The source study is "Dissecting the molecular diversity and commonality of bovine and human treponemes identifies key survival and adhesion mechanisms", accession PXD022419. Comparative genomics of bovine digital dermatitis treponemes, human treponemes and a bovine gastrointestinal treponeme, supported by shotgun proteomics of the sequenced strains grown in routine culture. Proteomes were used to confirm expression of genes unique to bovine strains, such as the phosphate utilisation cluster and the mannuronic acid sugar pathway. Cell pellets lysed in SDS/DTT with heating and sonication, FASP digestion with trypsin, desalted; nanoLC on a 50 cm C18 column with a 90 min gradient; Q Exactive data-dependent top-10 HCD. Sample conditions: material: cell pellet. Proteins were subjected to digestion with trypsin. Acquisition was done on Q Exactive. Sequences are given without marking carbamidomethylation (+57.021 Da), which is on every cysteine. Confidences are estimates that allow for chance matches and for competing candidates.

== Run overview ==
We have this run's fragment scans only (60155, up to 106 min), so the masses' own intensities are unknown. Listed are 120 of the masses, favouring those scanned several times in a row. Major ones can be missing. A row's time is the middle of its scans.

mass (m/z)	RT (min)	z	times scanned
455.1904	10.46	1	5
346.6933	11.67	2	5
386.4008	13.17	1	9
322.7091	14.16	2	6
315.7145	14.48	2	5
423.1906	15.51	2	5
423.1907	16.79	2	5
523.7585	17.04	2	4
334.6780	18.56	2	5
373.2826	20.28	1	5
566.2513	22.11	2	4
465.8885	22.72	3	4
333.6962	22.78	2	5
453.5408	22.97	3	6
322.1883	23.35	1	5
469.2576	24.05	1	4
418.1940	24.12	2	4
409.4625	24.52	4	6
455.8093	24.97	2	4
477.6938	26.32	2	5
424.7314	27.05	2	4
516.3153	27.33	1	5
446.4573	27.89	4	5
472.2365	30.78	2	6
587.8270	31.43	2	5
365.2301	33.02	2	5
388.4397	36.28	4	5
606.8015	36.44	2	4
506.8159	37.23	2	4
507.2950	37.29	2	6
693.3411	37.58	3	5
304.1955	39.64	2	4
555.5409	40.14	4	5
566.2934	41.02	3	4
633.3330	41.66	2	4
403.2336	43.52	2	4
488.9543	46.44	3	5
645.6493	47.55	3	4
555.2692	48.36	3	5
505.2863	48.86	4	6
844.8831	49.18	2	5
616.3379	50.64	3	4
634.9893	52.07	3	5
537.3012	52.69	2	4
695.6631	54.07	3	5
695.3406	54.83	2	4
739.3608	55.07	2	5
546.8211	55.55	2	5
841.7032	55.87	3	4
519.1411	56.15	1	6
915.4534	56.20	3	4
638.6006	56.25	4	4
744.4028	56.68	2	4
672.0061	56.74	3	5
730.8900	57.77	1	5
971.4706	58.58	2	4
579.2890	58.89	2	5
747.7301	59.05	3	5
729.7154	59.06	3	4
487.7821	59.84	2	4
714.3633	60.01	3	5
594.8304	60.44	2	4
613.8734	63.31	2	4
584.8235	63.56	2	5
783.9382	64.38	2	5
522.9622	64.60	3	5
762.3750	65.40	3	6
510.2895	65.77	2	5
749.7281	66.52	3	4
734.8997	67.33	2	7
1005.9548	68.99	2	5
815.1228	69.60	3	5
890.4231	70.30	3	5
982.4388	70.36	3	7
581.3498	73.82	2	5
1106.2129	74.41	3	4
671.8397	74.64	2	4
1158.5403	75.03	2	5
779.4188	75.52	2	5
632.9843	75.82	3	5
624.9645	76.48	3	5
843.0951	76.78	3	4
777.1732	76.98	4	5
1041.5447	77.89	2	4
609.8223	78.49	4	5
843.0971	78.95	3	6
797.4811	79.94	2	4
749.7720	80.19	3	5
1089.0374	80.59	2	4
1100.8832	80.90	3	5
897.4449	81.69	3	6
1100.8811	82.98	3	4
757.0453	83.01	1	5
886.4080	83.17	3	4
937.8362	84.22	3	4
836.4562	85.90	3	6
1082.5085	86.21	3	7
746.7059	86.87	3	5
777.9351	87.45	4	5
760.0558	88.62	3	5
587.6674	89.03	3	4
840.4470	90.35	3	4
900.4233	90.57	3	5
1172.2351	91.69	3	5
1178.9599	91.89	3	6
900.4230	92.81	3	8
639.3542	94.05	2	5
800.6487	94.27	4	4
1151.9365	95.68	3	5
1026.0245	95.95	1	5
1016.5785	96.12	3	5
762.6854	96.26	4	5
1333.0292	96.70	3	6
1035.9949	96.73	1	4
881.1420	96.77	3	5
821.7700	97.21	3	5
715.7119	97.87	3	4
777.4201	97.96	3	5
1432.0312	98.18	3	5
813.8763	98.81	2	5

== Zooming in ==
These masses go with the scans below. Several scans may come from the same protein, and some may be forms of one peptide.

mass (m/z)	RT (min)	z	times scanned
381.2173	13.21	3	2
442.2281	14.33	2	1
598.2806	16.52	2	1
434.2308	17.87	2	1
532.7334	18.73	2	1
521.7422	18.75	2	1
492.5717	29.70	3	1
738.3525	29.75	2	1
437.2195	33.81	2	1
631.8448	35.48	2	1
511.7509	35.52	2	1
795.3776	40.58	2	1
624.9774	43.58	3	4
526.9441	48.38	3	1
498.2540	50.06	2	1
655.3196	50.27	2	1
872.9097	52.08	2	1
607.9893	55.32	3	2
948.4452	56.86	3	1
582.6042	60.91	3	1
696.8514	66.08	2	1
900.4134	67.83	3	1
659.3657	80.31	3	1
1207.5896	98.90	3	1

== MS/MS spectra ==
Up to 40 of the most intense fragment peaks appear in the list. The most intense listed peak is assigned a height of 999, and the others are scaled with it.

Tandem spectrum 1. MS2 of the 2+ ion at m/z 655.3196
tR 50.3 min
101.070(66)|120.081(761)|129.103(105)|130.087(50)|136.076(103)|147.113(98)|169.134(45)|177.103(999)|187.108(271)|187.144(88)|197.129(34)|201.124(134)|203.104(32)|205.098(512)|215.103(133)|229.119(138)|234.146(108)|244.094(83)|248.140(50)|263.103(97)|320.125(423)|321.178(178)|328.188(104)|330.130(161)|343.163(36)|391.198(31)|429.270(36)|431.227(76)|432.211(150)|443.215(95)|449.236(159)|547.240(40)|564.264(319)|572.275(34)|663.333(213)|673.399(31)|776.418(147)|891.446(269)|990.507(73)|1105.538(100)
ID: GFDVDLVDQSSK
Assignment confidence: 99%
Source protein: Small ribosomal subunit protein uS10 (rpsJ, A0A0B7H053, Treponema phagedenis)
Annotation:
y1: 147.11
y2: 234.15
y3: 321.18
y4: 449.24
y5: 564.26
y6: 663.33
y7: 776.42
y8: 891.45
y9: 990.51
y10: 1105.54
b2: 205.10
b3: 320.13
y1-H2O: 129.10
y1-NH3: 130.09
y4-H2O: 431.23
y4-NH3: 432.21
y5-NH3: 547.24
a2: 177.10
int. DV-CO: 187.11
int. DL-CO: 201.12
int. DV: 215.10
int. DL: 229.12
int. DQ: 244.09
int. FD: 263.10
int. VDL: 328.19
int. DVD: 330.13
int. VDQ: 343.16
int. DVDL: 443.22
immonium Q: 101.07
immonium F: 120.08

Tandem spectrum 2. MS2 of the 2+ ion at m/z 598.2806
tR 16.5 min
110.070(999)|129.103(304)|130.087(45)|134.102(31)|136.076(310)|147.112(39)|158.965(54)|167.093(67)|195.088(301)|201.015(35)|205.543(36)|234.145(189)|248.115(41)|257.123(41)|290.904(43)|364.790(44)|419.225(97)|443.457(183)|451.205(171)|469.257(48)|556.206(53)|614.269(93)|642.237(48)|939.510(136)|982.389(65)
ID: HGANAYYGQSK
Assignment confidence: 99%
Source protein: L-ribulose-5-phosphate 4-epimerase (araD, A0A0B7GQD3, Treponema phagedenis)
Annotation:
y1: 147.11
y2: 234.15
y4: 419.23
b2: 195.09
b5: 451.21
b6: 614.27
y1-H2O: 129.10
y1-NH3: 130.09
b3-H2O: 248.12
a2: 167.09
int. ANA: 257.12
immonium H: 110.07
immonium Y: 136.08

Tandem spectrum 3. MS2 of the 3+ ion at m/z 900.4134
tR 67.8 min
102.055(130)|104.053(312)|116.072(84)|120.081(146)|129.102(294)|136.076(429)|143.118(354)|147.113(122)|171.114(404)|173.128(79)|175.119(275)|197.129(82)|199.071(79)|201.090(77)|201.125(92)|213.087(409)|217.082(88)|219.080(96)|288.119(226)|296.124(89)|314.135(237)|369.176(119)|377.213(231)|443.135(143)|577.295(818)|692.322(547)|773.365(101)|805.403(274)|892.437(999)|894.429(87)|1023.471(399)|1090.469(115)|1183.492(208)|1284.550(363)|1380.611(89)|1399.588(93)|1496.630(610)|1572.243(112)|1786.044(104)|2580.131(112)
ID: GLESVSAEISMVPDTCMSLDAETTR
Assignment confidence: 99%
Source protein: Probable transcriptional regulatory protein FUT82_16160 (yebC, A0A0B7GXH5, Treponema phagedenis)
Annotation:
y1: 175.12
y3: 377.21
y5: 577.30
y6: 692.32
y7: 805.40
y8: 892.44
y9: 1023.47
y10: 1183.49
y11: 1284.55
y12: 1399.59
y13: 1496.63
b2: 171.11
b8: 773.37
b4-H2O: 369.18
a2: 143.12
int. VP: 197.13
int. ES-H2O: 199.07
int. PD: 213.09
int. ES: 217.08
int. SM: 219.08
int. SAE: 288.12
int. PDT-H2O: 296.12
int. PDT: 314.14
immonium E: 102.06
immonium M: 104.05

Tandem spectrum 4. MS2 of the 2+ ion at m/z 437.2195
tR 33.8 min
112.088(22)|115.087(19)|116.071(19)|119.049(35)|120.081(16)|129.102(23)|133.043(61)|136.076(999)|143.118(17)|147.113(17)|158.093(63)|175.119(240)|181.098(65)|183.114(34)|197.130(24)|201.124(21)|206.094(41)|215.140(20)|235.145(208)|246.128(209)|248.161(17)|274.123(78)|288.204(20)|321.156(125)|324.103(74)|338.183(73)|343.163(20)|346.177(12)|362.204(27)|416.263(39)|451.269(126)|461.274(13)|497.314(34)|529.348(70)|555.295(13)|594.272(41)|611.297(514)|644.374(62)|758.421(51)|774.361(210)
ID: none found
Some peaks fit a peptide that may have been co-isolated: LNDIQLR, 2+, precursor 436.25. Ions: y1 175.12, y2 288.20, b3 343.16, y3 416.26, y4 529.35, y5 644.37, y6 758.42

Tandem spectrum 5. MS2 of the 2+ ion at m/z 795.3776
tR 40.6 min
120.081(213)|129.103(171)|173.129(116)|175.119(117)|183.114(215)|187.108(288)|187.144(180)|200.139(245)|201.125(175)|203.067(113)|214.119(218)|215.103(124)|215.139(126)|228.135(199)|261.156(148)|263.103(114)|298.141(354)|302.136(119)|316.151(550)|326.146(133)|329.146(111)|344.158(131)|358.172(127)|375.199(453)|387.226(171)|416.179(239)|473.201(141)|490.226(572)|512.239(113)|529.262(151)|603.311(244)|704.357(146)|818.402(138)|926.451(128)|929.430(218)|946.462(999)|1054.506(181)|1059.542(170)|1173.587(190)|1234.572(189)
ID: FDSSVQETTGYVTR
Assignment confidence: 90%
Source protein: GAF domain-containing protein (FUT82_07225, A0A0B7GTQ0, Treponema phagedenis)
Annotation:
y1: 175.12
y8: 926.45
y9: 1054.51
b2: 263.10
immonium F: 120.08
Further peaks fit a co-eluting peptide: ISDVNIGANTIDNGGK, 2+, precursor 794.40. Ions: b2 201.13, y3 261.16, b3 316.15, y4 375.20, y5 490.23, b5 529.26, y6 603.31, y7 704.36, y8 818.40, y10 946.46, y11 1059.54, y12 1173.59

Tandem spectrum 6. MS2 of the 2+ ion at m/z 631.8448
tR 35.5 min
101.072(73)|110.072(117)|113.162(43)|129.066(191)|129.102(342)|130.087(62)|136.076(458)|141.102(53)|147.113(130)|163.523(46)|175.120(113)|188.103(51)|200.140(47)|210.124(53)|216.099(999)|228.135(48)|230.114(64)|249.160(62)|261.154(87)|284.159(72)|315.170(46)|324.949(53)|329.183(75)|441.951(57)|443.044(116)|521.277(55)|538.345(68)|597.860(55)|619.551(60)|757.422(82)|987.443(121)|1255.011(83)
ID: TNILATQM[Oxidation]INK
Assignment confidence: 99%
Source protein: Sugar ABC transporter permease (FUT82_05775, A0AAE6M7L3, Treponema phagedenis)
Annotation:
y1: 147.11
y2: 261.15
y4: 521.28
b2: 216.10
b3: 329.18
y1-H2O: 129.10
y1-NH3: 130.09
y7-CH4SO: 757.42
a2: 188.10
immonium Q: 101.07

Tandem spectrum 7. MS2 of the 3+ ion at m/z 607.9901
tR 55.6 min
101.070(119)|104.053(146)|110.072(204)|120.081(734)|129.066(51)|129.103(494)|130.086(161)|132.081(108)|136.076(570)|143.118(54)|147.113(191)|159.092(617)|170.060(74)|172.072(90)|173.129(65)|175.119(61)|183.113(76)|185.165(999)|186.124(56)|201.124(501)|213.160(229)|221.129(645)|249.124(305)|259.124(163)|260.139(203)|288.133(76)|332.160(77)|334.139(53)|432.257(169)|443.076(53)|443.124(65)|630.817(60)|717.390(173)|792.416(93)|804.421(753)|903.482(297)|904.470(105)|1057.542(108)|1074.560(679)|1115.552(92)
ID: LVTFTWGNVSGIDREK
Assignment confidence: 99%
Source protein: L-ribulose-5-phosphate 4-epimerase (araD, A0A0B7GQD3, Treponema phagedenis)
Annotation:
y1: 147.11
y3: 432.26
y6: 717.39
y7: 804.42
y8: 903.48
y10: 1074.56
y11²⁺: 630.82
b2: 213.16
y1-H2O: 129.10
y1-NH3: 130.09
a2: 185.17
int. GN: 172.07
int. VT-CO: 173.13
int. VT-H2O: 183.11
int. VT: 201.12
int. TF-CO: 221.13
int. TF: 249.12
int. TW-CO: 260.14
int. TW: 288.13
immonium F: 120.08
immonium W: 159.09

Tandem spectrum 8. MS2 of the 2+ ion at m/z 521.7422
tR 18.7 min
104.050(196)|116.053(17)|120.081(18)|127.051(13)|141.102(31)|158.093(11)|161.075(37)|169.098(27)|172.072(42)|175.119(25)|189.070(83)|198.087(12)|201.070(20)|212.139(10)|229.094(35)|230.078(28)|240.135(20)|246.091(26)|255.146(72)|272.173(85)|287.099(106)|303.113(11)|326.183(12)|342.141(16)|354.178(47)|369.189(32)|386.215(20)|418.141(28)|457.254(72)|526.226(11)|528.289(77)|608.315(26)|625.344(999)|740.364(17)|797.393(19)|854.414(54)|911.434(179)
ID: MGGGDPAANPR
Assignment confidence: 99%
Source protein: Probable transcriptional regulatory protein FUT82_16160 (yebC, A0A0B7GXH5, Treponema phagedenis)
Annotation:
y1: 175.12
y2: 272.17
y3: 386.22
y4: 457.25
y5: 528.29
y6: 625.34
y7: 740.36
y8: 797.39
y9: 854.41
y10: 911.43
b2: 189.07
b3: 246.09
b4: 303.11
b5: 418.14
y1-NH3: 158.09
y2-NH3: 255.15
y3-NH3: 369.19
y6-NH3: 608.32
a2: 161.08
int. PA-CO: 141.10
int. PA: 169.10
int. GGG: 172.07
int. GGD: 230.08
int. PAA: 240.14
int. GGGD: 287.10
int. PAAN: 354.18

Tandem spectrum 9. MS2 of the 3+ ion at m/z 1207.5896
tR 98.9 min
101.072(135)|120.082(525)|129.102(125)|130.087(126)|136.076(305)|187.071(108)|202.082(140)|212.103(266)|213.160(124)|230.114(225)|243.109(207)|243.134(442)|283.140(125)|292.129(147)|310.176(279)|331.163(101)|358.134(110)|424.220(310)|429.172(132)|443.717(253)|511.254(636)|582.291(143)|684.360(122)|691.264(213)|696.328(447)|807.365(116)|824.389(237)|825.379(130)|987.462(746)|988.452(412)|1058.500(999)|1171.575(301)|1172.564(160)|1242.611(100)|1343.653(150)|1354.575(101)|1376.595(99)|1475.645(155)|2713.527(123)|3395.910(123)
ID: ADNQDFTLNDLEVLELFATQTALAYQNASNYK
Assignment confidence: 99%
Source protein: GAF domain-containing protein (FUT82_07225, A0A0B7GTQ0, Treponema phagedenis)
Annotation:
y2: 310.18
y3: 424.22
y4: 511.25
y5: 582.29
y6: 696.33
y7: 824.39
y8: 987.46
y9: 1058.50
y10: 1171.58
y11: 1242.61
y12: 1343.65
b2: 187.07
b4: 429.17
b6: 691.26
b12: 1376.60
b13: 1475.65
y1-H2O: 129.10
y1-NH3: 130.09
y7-NH3: 807.37
int. SN: 202.08
int. TQ-H2O: 212.10
int. VL: 213.16
int. TQ: 230.11
int. NQ: 243.11
int. LE: 243.13
int. YQ: 292.13
int. TQT: 331.16
int. DNQ: 358.13
immonium Q: 101.07
immonium F: 120.08
immonium Y: 136.08

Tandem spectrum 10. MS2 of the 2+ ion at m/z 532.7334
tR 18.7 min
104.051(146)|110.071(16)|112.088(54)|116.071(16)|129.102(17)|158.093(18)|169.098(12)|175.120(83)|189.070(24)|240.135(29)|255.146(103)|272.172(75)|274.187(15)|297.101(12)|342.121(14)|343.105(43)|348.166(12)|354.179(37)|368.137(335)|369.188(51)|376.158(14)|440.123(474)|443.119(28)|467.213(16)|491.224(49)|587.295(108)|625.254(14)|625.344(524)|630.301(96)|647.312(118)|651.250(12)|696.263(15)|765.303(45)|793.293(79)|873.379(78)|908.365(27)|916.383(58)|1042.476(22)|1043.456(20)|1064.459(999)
Against scan 8, the neutral mass is about 21.98 Da heavier. Recurring here: that scan's b2, y1, y2 and y6. Shifted by that mass: that scan's b5 to 440.12.
ID: MGGGDPAANPR and a sodium ion in place of a proton (+21.982 Da), position not fixed by the fragments
Assignment confidence: 90%
Source protein: Probable transcriptional regulatory protein FUT82_16160 (yebC, A0A0B7GXH5, Treponema phagedenis)
Annotation:
y1: 175.12
y2: 272.17
y6: 625.34
y10²⁺: 467.21
b2: 189.07
b5: 440.12
b9: 793.29
y1-NH3: 158.09
y2-NH3: 255.15
y3-NH3: 369.19
y10-NH3: 916.38
a9: 765.30
precursor: 1064.46
int. PA: 169.10
int. PAA: 240.14
int. PAAN: 354.18
immonium M: 104.05
immonium R-NH3: 112.09

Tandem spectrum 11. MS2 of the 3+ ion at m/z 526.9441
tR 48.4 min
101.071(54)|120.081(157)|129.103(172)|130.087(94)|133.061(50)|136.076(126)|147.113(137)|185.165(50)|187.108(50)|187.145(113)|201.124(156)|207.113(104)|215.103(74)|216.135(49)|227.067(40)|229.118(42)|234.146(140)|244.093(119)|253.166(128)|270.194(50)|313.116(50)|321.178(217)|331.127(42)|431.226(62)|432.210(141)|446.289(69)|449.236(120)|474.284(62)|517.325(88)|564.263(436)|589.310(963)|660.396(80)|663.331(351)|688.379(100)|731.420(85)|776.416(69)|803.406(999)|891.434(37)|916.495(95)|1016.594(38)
Against scan 1, this peptide measures about 269.19 Da heavier. Recurring here: that scan's y1, y2, y3, y4, y5, y6 and y7. Shifted by that mass: scan 1's b2 to 474.28 (b4 here), b3 to 589.31 (b5 here).
ID: LRGFDVDLVDQSSK
Assignment confidence: 99%
Source protein: Small ribosomal subunit protein uS10 (rpsJ, A0A0B7H053, Treponema phagedenis)
Annotation:
y1: 147.11
y2: 234.15
y3: 321.18
y4: 449.24
y5: 564.26
y6: 663.33
y7: 776.42
b2: 270.19
b4: 474.28
b5: 589.31
b6: 688.38
b7: 803.41
b8: 916.50
y1-H2O: 129.10
y1-NH3: 130.09
y2-H2O: 216.14
y4-H2O: 431.23
y4-NH3: 432.21
b2-NH3: 253.17
a4: 446.29
int. DV-CO: 187.11
int. DL-CO: 201.12
int. DV: 215.10
int. DL: 229.12
int. DQ: 244.09
int. DQS-H2O: 313.12
int. DQS: 331.13
immonium Q: 101.07
immonium F: 120.08

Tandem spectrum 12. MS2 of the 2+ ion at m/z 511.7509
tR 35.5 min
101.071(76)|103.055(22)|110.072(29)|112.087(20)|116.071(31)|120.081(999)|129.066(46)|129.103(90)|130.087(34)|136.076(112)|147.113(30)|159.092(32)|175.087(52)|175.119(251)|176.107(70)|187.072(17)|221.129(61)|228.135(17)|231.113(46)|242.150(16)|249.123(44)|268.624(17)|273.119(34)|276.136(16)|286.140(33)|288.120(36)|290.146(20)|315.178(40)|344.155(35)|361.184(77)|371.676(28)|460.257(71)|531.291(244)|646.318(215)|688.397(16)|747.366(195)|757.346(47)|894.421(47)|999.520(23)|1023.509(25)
ID: GAFTDAVADR
Assignment confidence: 99%
Source protein: GAF domain-containing protein (FUT82_07225, A0A0B7GTQ0, Treponema phagedenis)
Annotation:
y1: 175.12
y2: 290.15
y3: 361.18
y4: 460.26
y5: 531.29
y6: 646.32
y7: 747.37
b2: 129.07
b3: 276.14
y2-NH3: 273.12
y3-NH3: 344.16
a2: 101.07
int. DA: 187.07
int. FT-CO: 221.13
int. FT-H2O: 231.11
int. AVA: 242.15
int. FT: 249.12
int. DAV: 286.14
int. TDA: 288.12
immonium R-NH3: 112.09
immonium F: 120.08

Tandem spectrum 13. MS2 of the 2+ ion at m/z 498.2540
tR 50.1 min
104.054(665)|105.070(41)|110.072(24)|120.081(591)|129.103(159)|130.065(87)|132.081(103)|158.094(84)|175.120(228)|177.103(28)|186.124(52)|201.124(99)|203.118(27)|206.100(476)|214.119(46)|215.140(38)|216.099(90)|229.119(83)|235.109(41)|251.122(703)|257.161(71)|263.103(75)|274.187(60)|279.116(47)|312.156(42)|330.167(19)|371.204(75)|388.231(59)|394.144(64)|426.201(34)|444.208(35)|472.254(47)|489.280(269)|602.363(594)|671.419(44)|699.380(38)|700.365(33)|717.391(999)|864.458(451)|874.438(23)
ID: MFDLTNVR
Assignment confidence: 99%
Source protein: Sugar ABC transporter permease (FUT82_05775, A0AAE6M7L3, Treponema phagedenis)
Annotation:
y1: 175.12
y2: 274.19
y3: 388.23
y4: 489.28
y5: 602.36
y6: 717.39
y7: 864.46
b2: 279.12
b3: 394.14
y1-NH3: 158.09
y2-NH3: 257.16
y3-NH3: 371.20
y4-NH3: 472.25
y6-H2O: 699.38
y6-NH3: 700.37
a2: 251.12
int. NV-CO: 186.12
int. DL-CO: 201.12
int. NV: 214.12
int. LT: 215.14
int. TN: 216.10
int. DL: 229.12
int. FD-CO: 235.11
int. FD: 263.10
int. DLT-H2O: 312.16
int. DLT: 330.17
int. DLTN: 444.21
immonium M: 104.05
immonium F: 120.08

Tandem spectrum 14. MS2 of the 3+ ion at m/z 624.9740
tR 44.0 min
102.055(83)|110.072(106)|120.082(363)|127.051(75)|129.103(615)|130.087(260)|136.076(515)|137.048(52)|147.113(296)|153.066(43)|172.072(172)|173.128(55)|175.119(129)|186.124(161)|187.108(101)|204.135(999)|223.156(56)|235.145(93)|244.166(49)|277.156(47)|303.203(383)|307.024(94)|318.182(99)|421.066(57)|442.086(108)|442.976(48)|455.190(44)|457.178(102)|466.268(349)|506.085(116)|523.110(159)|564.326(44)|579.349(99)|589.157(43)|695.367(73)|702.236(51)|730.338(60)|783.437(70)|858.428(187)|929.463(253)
ID: NGGNLGSTGSVAYMFNRK
Assignment confidence: 90%
Source protein: Probable transcriptional regulatory protein FUT82_16160 (yebC, A0A0B7GXH5, Treponema phagedenis)
Annotation:
y1: 147.11
y4: 564.33
y5: 695.37
y6: 858.43
y7: 929.46
b2: 172.07
y1-H2O: 129.10
y1-NH3: 130.09
immonium F: 120.08
immonium Y: 136.08

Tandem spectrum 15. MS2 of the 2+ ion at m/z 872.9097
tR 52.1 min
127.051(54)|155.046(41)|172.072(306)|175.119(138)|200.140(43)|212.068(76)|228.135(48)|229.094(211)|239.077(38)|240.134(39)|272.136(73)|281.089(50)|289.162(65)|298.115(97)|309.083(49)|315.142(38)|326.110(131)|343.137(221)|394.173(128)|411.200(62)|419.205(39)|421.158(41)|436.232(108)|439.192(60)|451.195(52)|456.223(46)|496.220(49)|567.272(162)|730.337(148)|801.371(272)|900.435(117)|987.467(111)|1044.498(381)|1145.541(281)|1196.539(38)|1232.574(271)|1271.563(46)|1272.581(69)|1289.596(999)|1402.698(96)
Compared with scan 14, the neutral mass is about 128.10 Da lighter. Recurring here: scan 14's b2. Shifted by that mass: scan 14's y4 to 436.23 (y3 here), y5 to 567.27 (y4 here), y6 to 730.34 (y5 here), y7 to 801.37 (y6 here).
ID: NGGNLGSTGSVAYMFNR
Assignment confidence: 99%
Source protein: Probable transcriptional regulatory protein FUT82_16160 (yebC, A0A0B7GXH5, Treponema phagedenis)
Annotation:
y1: 175.12
y2: 289.16
y3: 436.23
y4: 567.27
y5: 730.34
y6: 801.37
y7: 900.44
y8: 987.47
y9: 1044.50
y10: 1145.54
y11: 1232.57
y12: 1289.60
b2: 172.07
b3: 229.09
b4: 343.14
b5: 456.22
y2-NH3: 272.14
y3-NH3: 419.21
y12-NH3: 1272.58
b2-NH3: 155.05
b3-NH3: 212.07
b4-NH3: 326.11
b5-NH3: 439.19
b6-NH3: 496.22
a4: 315.14
int. NL-CO: 200.14
int. NL: 228.14

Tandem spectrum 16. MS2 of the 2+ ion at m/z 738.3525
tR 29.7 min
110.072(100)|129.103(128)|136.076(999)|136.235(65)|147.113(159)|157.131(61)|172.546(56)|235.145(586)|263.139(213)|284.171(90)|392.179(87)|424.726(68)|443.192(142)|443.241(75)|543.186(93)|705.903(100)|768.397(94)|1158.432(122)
ID: VYEANMDLQQHK
Assignment confidence: 90%
Source protein: L-ribulose-5-phosphate 4-epimerase (araD, A0A0B7GQD3, Treponema phagedenis)
Annotation:
y1: 147.11
y2: 284.17
y6: 768.40
b2: 263.14
b3: 392.18
y1-H2O: 129.10
a2: 235.15
immonium H: 110.07
immonium Y: 136.08

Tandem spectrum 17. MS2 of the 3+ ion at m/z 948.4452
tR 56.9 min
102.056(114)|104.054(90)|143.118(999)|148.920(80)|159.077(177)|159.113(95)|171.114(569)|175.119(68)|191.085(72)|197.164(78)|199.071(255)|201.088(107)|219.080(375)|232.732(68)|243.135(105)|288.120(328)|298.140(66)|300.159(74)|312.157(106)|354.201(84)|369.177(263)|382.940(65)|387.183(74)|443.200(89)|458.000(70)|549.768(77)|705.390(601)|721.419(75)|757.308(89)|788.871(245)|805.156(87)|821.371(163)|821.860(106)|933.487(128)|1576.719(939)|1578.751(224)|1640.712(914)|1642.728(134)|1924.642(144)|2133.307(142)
ID: GLESVSAEISMVPDTCM[Oxidation]SLDAETTRK
Assignment confidence: 60%
Other candidates: none of these, probability 40%
Source protein: Probable transcriptional regulatory protein FUT82_16160 (yebC, A0A0B7GXH5, Treponema phagedenis), if the peptide is right
Annotation:
y6: 705.39
y8: 933.49
y14: 1640.71
b2: 171.11
b3: 300.16
b4: 387.18
y14-CH4SO: 1576.72
b4-H2O: 369.18
a2: 143.12
int. SA: 159.08
int. SM-CO: 191.09
int. AE: 201.09
int. SM: 219.08
int. LE: 243.14
int. SAE: 288.12
int. VPD: 312.16
immonium E: 102.06
immonium M: 104.05

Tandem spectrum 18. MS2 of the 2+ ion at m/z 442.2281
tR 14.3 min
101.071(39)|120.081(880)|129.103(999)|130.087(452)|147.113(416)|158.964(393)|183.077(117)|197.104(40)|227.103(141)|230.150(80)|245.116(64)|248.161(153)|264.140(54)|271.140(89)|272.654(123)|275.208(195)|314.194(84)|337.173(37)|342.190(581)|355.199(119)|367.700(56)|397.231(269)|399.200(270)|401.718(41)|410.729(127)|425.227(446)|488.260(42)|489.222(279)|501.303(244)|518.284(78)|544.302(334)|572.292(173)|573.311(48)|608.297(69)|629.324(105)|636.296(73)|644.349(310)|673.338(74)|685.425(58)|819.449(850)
ID: RGQM[Oxidation]FTK
Assignment confidence: 98%
Source protein: Probable transcriptional regulatory protein FUT82_16160 (yebC, A0A0B7GXH5, Treponema phagedenis)
Annotation:
y1: 147.11
y2: 248.16
b3: 342.19
b4: 489.22
b4²⁺: 245.12
b5: 636.30
y1-H2O: 129.10
y1-NH3: 130.09
y2-H2O: 230.15
b2-NH3: 197.10
b4-CH4SO: 425.23
b5-CH4SO: 572.29
b6-CH4SO: 673.34
a3: 314.19
a5: 608.30
immonium Q: 101.07
immonium F: 120.08

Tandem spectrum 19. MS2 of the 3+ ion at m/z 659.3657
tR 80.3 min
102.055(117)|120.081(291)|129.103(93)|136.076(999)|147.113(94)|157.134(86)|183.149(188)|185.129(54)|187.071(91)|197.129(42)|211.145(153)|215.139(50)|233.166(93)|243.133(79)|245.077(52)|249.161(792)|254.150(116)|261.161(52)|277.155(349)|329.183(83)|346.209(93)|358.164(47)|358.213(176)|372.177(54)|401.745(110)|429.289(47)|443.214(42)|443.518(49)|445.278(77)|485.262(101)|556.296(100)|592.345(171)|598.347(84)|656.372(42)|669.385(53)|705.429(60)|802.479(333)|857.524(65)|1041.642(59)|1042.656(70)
ID: GTIFLDEIGEVPLFVQAK
Assignment confidence: 90%
Source protein: GAF domain-containing protein (FUT82_07225, A0A0B7GTQ0, Treponema phagedenis)
Annotation:
y1: 147.11
y3: 346.21
y4: 445.28
y5: 592.35
y6: 705.43
y7: 802.48
y7²⁺: 401.75
y1-H2O: 129.10
y3-NH3: 329.18
y12-H2O²⁺: 656.37
b3-H2O: 254.15
int. LDE: 358.16
int. PLF: 358.21
immonium E: 102.06
immonium F: 120.08

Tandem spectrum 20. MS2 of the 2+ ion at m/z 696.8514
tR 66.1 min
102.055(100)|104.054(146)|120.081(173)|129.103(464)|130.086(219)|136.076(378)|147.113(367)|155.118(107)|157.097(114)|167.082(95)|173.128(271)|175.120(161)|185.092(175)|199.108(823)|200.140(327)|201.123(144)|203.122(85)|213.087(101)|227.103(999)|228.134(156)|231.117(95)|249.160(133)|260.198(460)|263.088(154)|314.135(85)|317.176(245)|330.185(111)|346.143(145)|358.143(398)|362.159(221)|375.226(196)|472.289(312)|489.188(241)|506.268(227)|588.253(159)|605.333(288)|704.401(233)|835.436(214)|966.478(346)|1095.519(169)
ID: LSPEMMVVMDLK
Assignment confidence: 99%
Source protein: L-ribulose-5-phosphate 4-epimerase (araD, A0A0B7GQD3, Treponema phagedenis)
Annotation:
y1: 147.11
y2: 260.20
y3: 375.23
y4: 506.27
y5: 605.33
y6: 704.40
y7: 835.44
y8: 966.48
y9: 1095.52
b2: 201.12
y1-H2O: 129.10
y1-NH3: 130.09
a2: 173.13
int. SPE: 314.14
int. MVV: 330.19
int. VMD: 346.14
int. PEM: 358.14
int. MMV: 362.16
int. PEMMV: 588.25
immonium E: 102.06
immonium M: 104.05

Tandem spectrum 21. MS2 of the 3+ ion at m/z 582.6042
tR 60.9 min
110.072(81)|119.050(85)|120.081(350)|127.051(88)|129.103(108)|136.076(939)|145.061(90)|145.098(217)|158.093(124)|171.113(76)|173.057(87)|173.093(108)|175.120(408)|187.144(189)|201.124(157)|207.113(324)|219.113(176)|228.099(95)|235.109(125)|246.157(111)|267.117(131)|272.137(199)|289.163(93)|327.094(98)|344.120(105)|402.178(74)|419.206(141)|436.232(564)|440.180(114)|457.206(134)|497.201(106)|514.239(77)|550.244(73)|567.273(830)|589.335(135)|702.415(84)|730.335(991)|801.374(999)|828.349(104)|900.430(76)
Relative to scan 15, this peptide measures about 0.99 Da heavier. The peaks in common include scan 15's y1, y2, y3, y4, y5 and y6. Shifted by that mass: that scan's b2 to 173.06, b4 to 344.12, b5 to 457.21.
ID: N[Deamidated]GGNLGSTGSVAYMFNR
Assignment confidence: 95%
Source protein: Probable transcriptional regulatory protein FUT82_16160 (yebC, A0A0B7GXH5, Treponema phagedenis)
Annotation:
y1: 175.12
y2: 289.16
y3: 436.23
y4: 567.27
y5: 730.34
y6: 801.37
b2: 173.06
b4: 344.12
b5: 457.21
y1-NH3: 158.09
y2-NH3: 272.14
y3-NH3: 419.21
y4-NH3: 550.24
y9-NH3²⁺: 514.24
b4-NH3: 327.09
b5-NH3: 440.18
b6-NH3: 497.20
b10-H2O: 828.35
a2: 145.06
int. LG: 171.11
int. AY-CO: 207.11
int. AY: 235.11
immonium F: 120.08
immonium Y: 136.08

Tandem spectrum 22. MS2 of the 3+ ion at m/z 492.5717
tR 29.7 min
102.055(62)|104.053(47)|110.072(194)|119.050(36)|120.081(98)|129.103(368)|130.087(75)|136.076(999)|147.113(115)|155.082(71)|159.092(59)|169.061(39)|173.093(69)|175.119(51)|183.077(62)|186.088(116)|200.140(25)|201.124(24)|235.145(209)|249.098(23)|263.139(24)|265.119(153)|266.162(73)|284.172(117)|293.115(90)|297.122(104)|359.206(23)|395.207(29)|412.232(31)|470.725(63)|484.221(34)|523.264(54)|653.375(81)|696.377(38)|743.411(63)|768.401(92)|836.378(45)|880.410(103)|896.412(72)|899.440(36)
The same neutral mass as scan 16, in a different charge state and at about the same time. Shared peaks include scan 16's b2, y1, y2 and y6.
ID: VYEANMDLQQHK
Assignment confidence: 99%
Source protein: L-ribulose-5-phosphate 4-epimerase (araD, A0A0B7GQD3, Treponema phagedenis)
Annotation:
y1: 147.11
y2: 284.17
y3: 412.23
y5: 653.38
y6: 768.40
y7: 899.44
b2: 263.14
y1-H2O: 129.10
y1-NH3: 130.09
y2-H2O: 266.16
y3-NH3: 395.21
y4-NH3: 523.26
a2: 235.15
int. AN: 186.09
int. YE-CO: 265.12
int. YE: 293.12
immonium E: 102.06
immonium M: 104.05
immonium H: 110.07
immonium Y: 136.08

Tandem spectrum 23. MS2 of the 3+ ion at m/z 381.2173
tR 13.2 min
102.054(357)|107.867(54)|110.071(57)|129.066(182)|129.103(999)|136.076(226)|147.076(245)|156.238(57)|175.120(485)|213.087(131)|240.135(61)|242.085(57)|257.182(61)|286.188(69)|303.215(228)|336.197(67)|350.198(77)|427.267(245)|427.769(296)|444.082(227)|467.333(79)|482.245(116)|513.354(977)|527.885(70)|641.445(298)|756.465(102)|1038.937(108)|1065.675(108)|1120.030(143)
ID: no reliable match

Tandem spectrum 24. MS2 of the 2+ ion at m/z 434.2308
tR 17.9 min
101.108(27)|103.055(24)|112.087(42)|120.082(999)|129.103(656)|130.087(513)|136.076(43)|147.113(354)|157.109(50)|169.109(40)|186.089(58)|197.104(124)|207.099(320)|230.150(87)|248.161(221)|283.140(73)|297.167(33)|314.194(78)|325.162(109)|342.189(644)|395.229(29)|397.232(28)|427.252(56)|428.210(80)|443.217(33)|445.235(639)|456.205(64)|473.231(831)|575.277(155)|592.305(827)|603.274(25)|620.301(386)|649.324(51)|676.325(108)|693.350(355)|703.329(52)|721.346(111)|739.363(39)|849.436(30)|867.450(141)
Compared with scan 18, the neutral mass is about 15.99 Da lighter. Recurring here: that scan's b3, y1 and y2. Moved by the same mass: scan 18's b4 to 473.23, b5 to 620.30.
ID: RGQMFTK
Assignment confidence: 85%
Other candidates: none of these, probability 15%
Source protein: Probable transcriptional regulatory protein FUT82_16160 (yebC, A0A0B7GXH5, Treponema phagedenis)
Annotation:
y1: 147.11
y2: 248.16
y3: 395.23
b3: 342.19
b4: 473.23
b5: 620.30
b6: 721.35
y1-H2O: 129.10
y1-NH3: 130.09
y2-H2O: 230.15
b2-NH3: 197.10
b3-NH3: 325.16
b4-NH3: 456.21
b5-NH3: 603.27
b6-H2O: 703.33
a3: 314.19
a4: 445.24
a5: 592.31
a6: 693.35
precursor: 867.45
int. GQ: 186.09
immonium K: 101.11
immonium R-NH3: 112.09
immonium F: 120.08

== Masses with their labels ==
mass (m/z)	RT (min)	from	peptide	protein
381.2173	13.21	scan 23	no label	-
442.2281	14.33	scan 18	RGQM[Oxidation]FTK	yebC
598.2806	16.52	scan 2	HGANAYYGQSK	araD
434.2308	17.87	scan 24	RGQMFTK	yebC
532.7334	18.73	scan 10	MGGGDPAANPR and a sodium ion in place of a proton (+21.982 Da), position not fixed by the fragments	yebC
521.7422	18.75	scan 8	MGGGDPAANPR	yebC
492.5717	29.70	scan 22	VYEANMDLQQHK	araD
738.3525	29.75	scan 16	VYEANMDLQQHK	araD
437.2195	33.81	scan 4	no label	-
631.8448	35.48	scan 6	TNILATQM[Oxidation]INK	Sugar ABC transporter permease (A0AAE6M7L3)
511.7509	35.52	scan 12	GAFTDAVADR	GAF domain-containing protein (A0A0B7GTQ0)
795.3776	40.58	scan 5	FDSSVQETTGYVTR	GAF domain-containing protein (A0A0B7GTQ0)
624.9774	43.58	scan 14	NGGNLGSTGSVAYMFNRK	yebC
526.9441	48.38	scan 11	LRGFDVDLVDQSSK	rpsJ
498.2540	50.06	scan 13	MFDLTNVR	Sugar ABC transporter permease (A0AAE6M7L3)
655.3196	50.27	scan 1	GFDVDLVDQSSK	rpsJ
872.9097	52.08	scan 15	NGGNLGSTGSVAYMFNR	yebC
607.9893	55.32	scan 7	LVTFTWGNVSGIDREK	araD
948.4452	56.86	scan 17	GLESVSAEISMVPDTCM[Oxidation]SLDAETTRK (uncertain)	yebC, if the peptide is right
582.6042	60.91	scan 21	N[Deamidated]GGNLGSTGSVAYMFNR	yebC
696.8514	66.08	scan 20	LSPEMMVVMDLK	araD
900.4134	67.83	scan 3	GLESVSAEISMVPDTCMSLDAETTR	yebC
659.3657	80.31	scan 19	GTIFLDEIGEVPLFVQAK	GAF domain-containing protein (A0A0B7GTQ0)
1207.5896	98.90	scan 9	ADNQDFTLNDLEVLELFATQTALAYQNASNYK	GAF domain-containing protein (A0A0B7GTQ0)

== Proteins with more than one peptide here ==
- Scans 1 and 11: 2 peptides of Small ribosomal subunit protein uS10 (rpsJ, A0A0B7H053, Treponema phagedenis). These scans cover residues 10-23 of its 102 residues.
- Scans 2, 7, 16, 20 and 22: 4 peptides of L-ribulose-5-phosphate 4-epimerase (araD, A0A0B7GQD3, Treponema phagedenis). These scans cover residues 50-77, 92-103 and 273-283 of its 285 residues.
- Scans 3, 8, 10, 14, 15, 18, 21 and 24: 5 peptides of Probable transcriptional regulatory protein FUT82_16160 (yebC, A0A0B7GXH5, Treponema phagedenis). These scans cover residues 21-27, 38-48, 120-137 and 191-215 of its 247 residues. Scan 17 may belong here too.
- Scans 5, 9, 12 and 19: 4 peptides of GAF domain-containing protein (FUT82_07225, A0A0B7GTQ0, Treponema phagedenis). These scans cover residues 106-119, 142-173, 270-279 and 289-306 of its 502 residues.
- Scans 6 and 13: 2 peptides of Sugar ABC transporter permease (FUT82_05775, A0AAE6M7L3, Treponema phagedenis). These scans cover residues 38-45 and 243-253 of its 292 residues.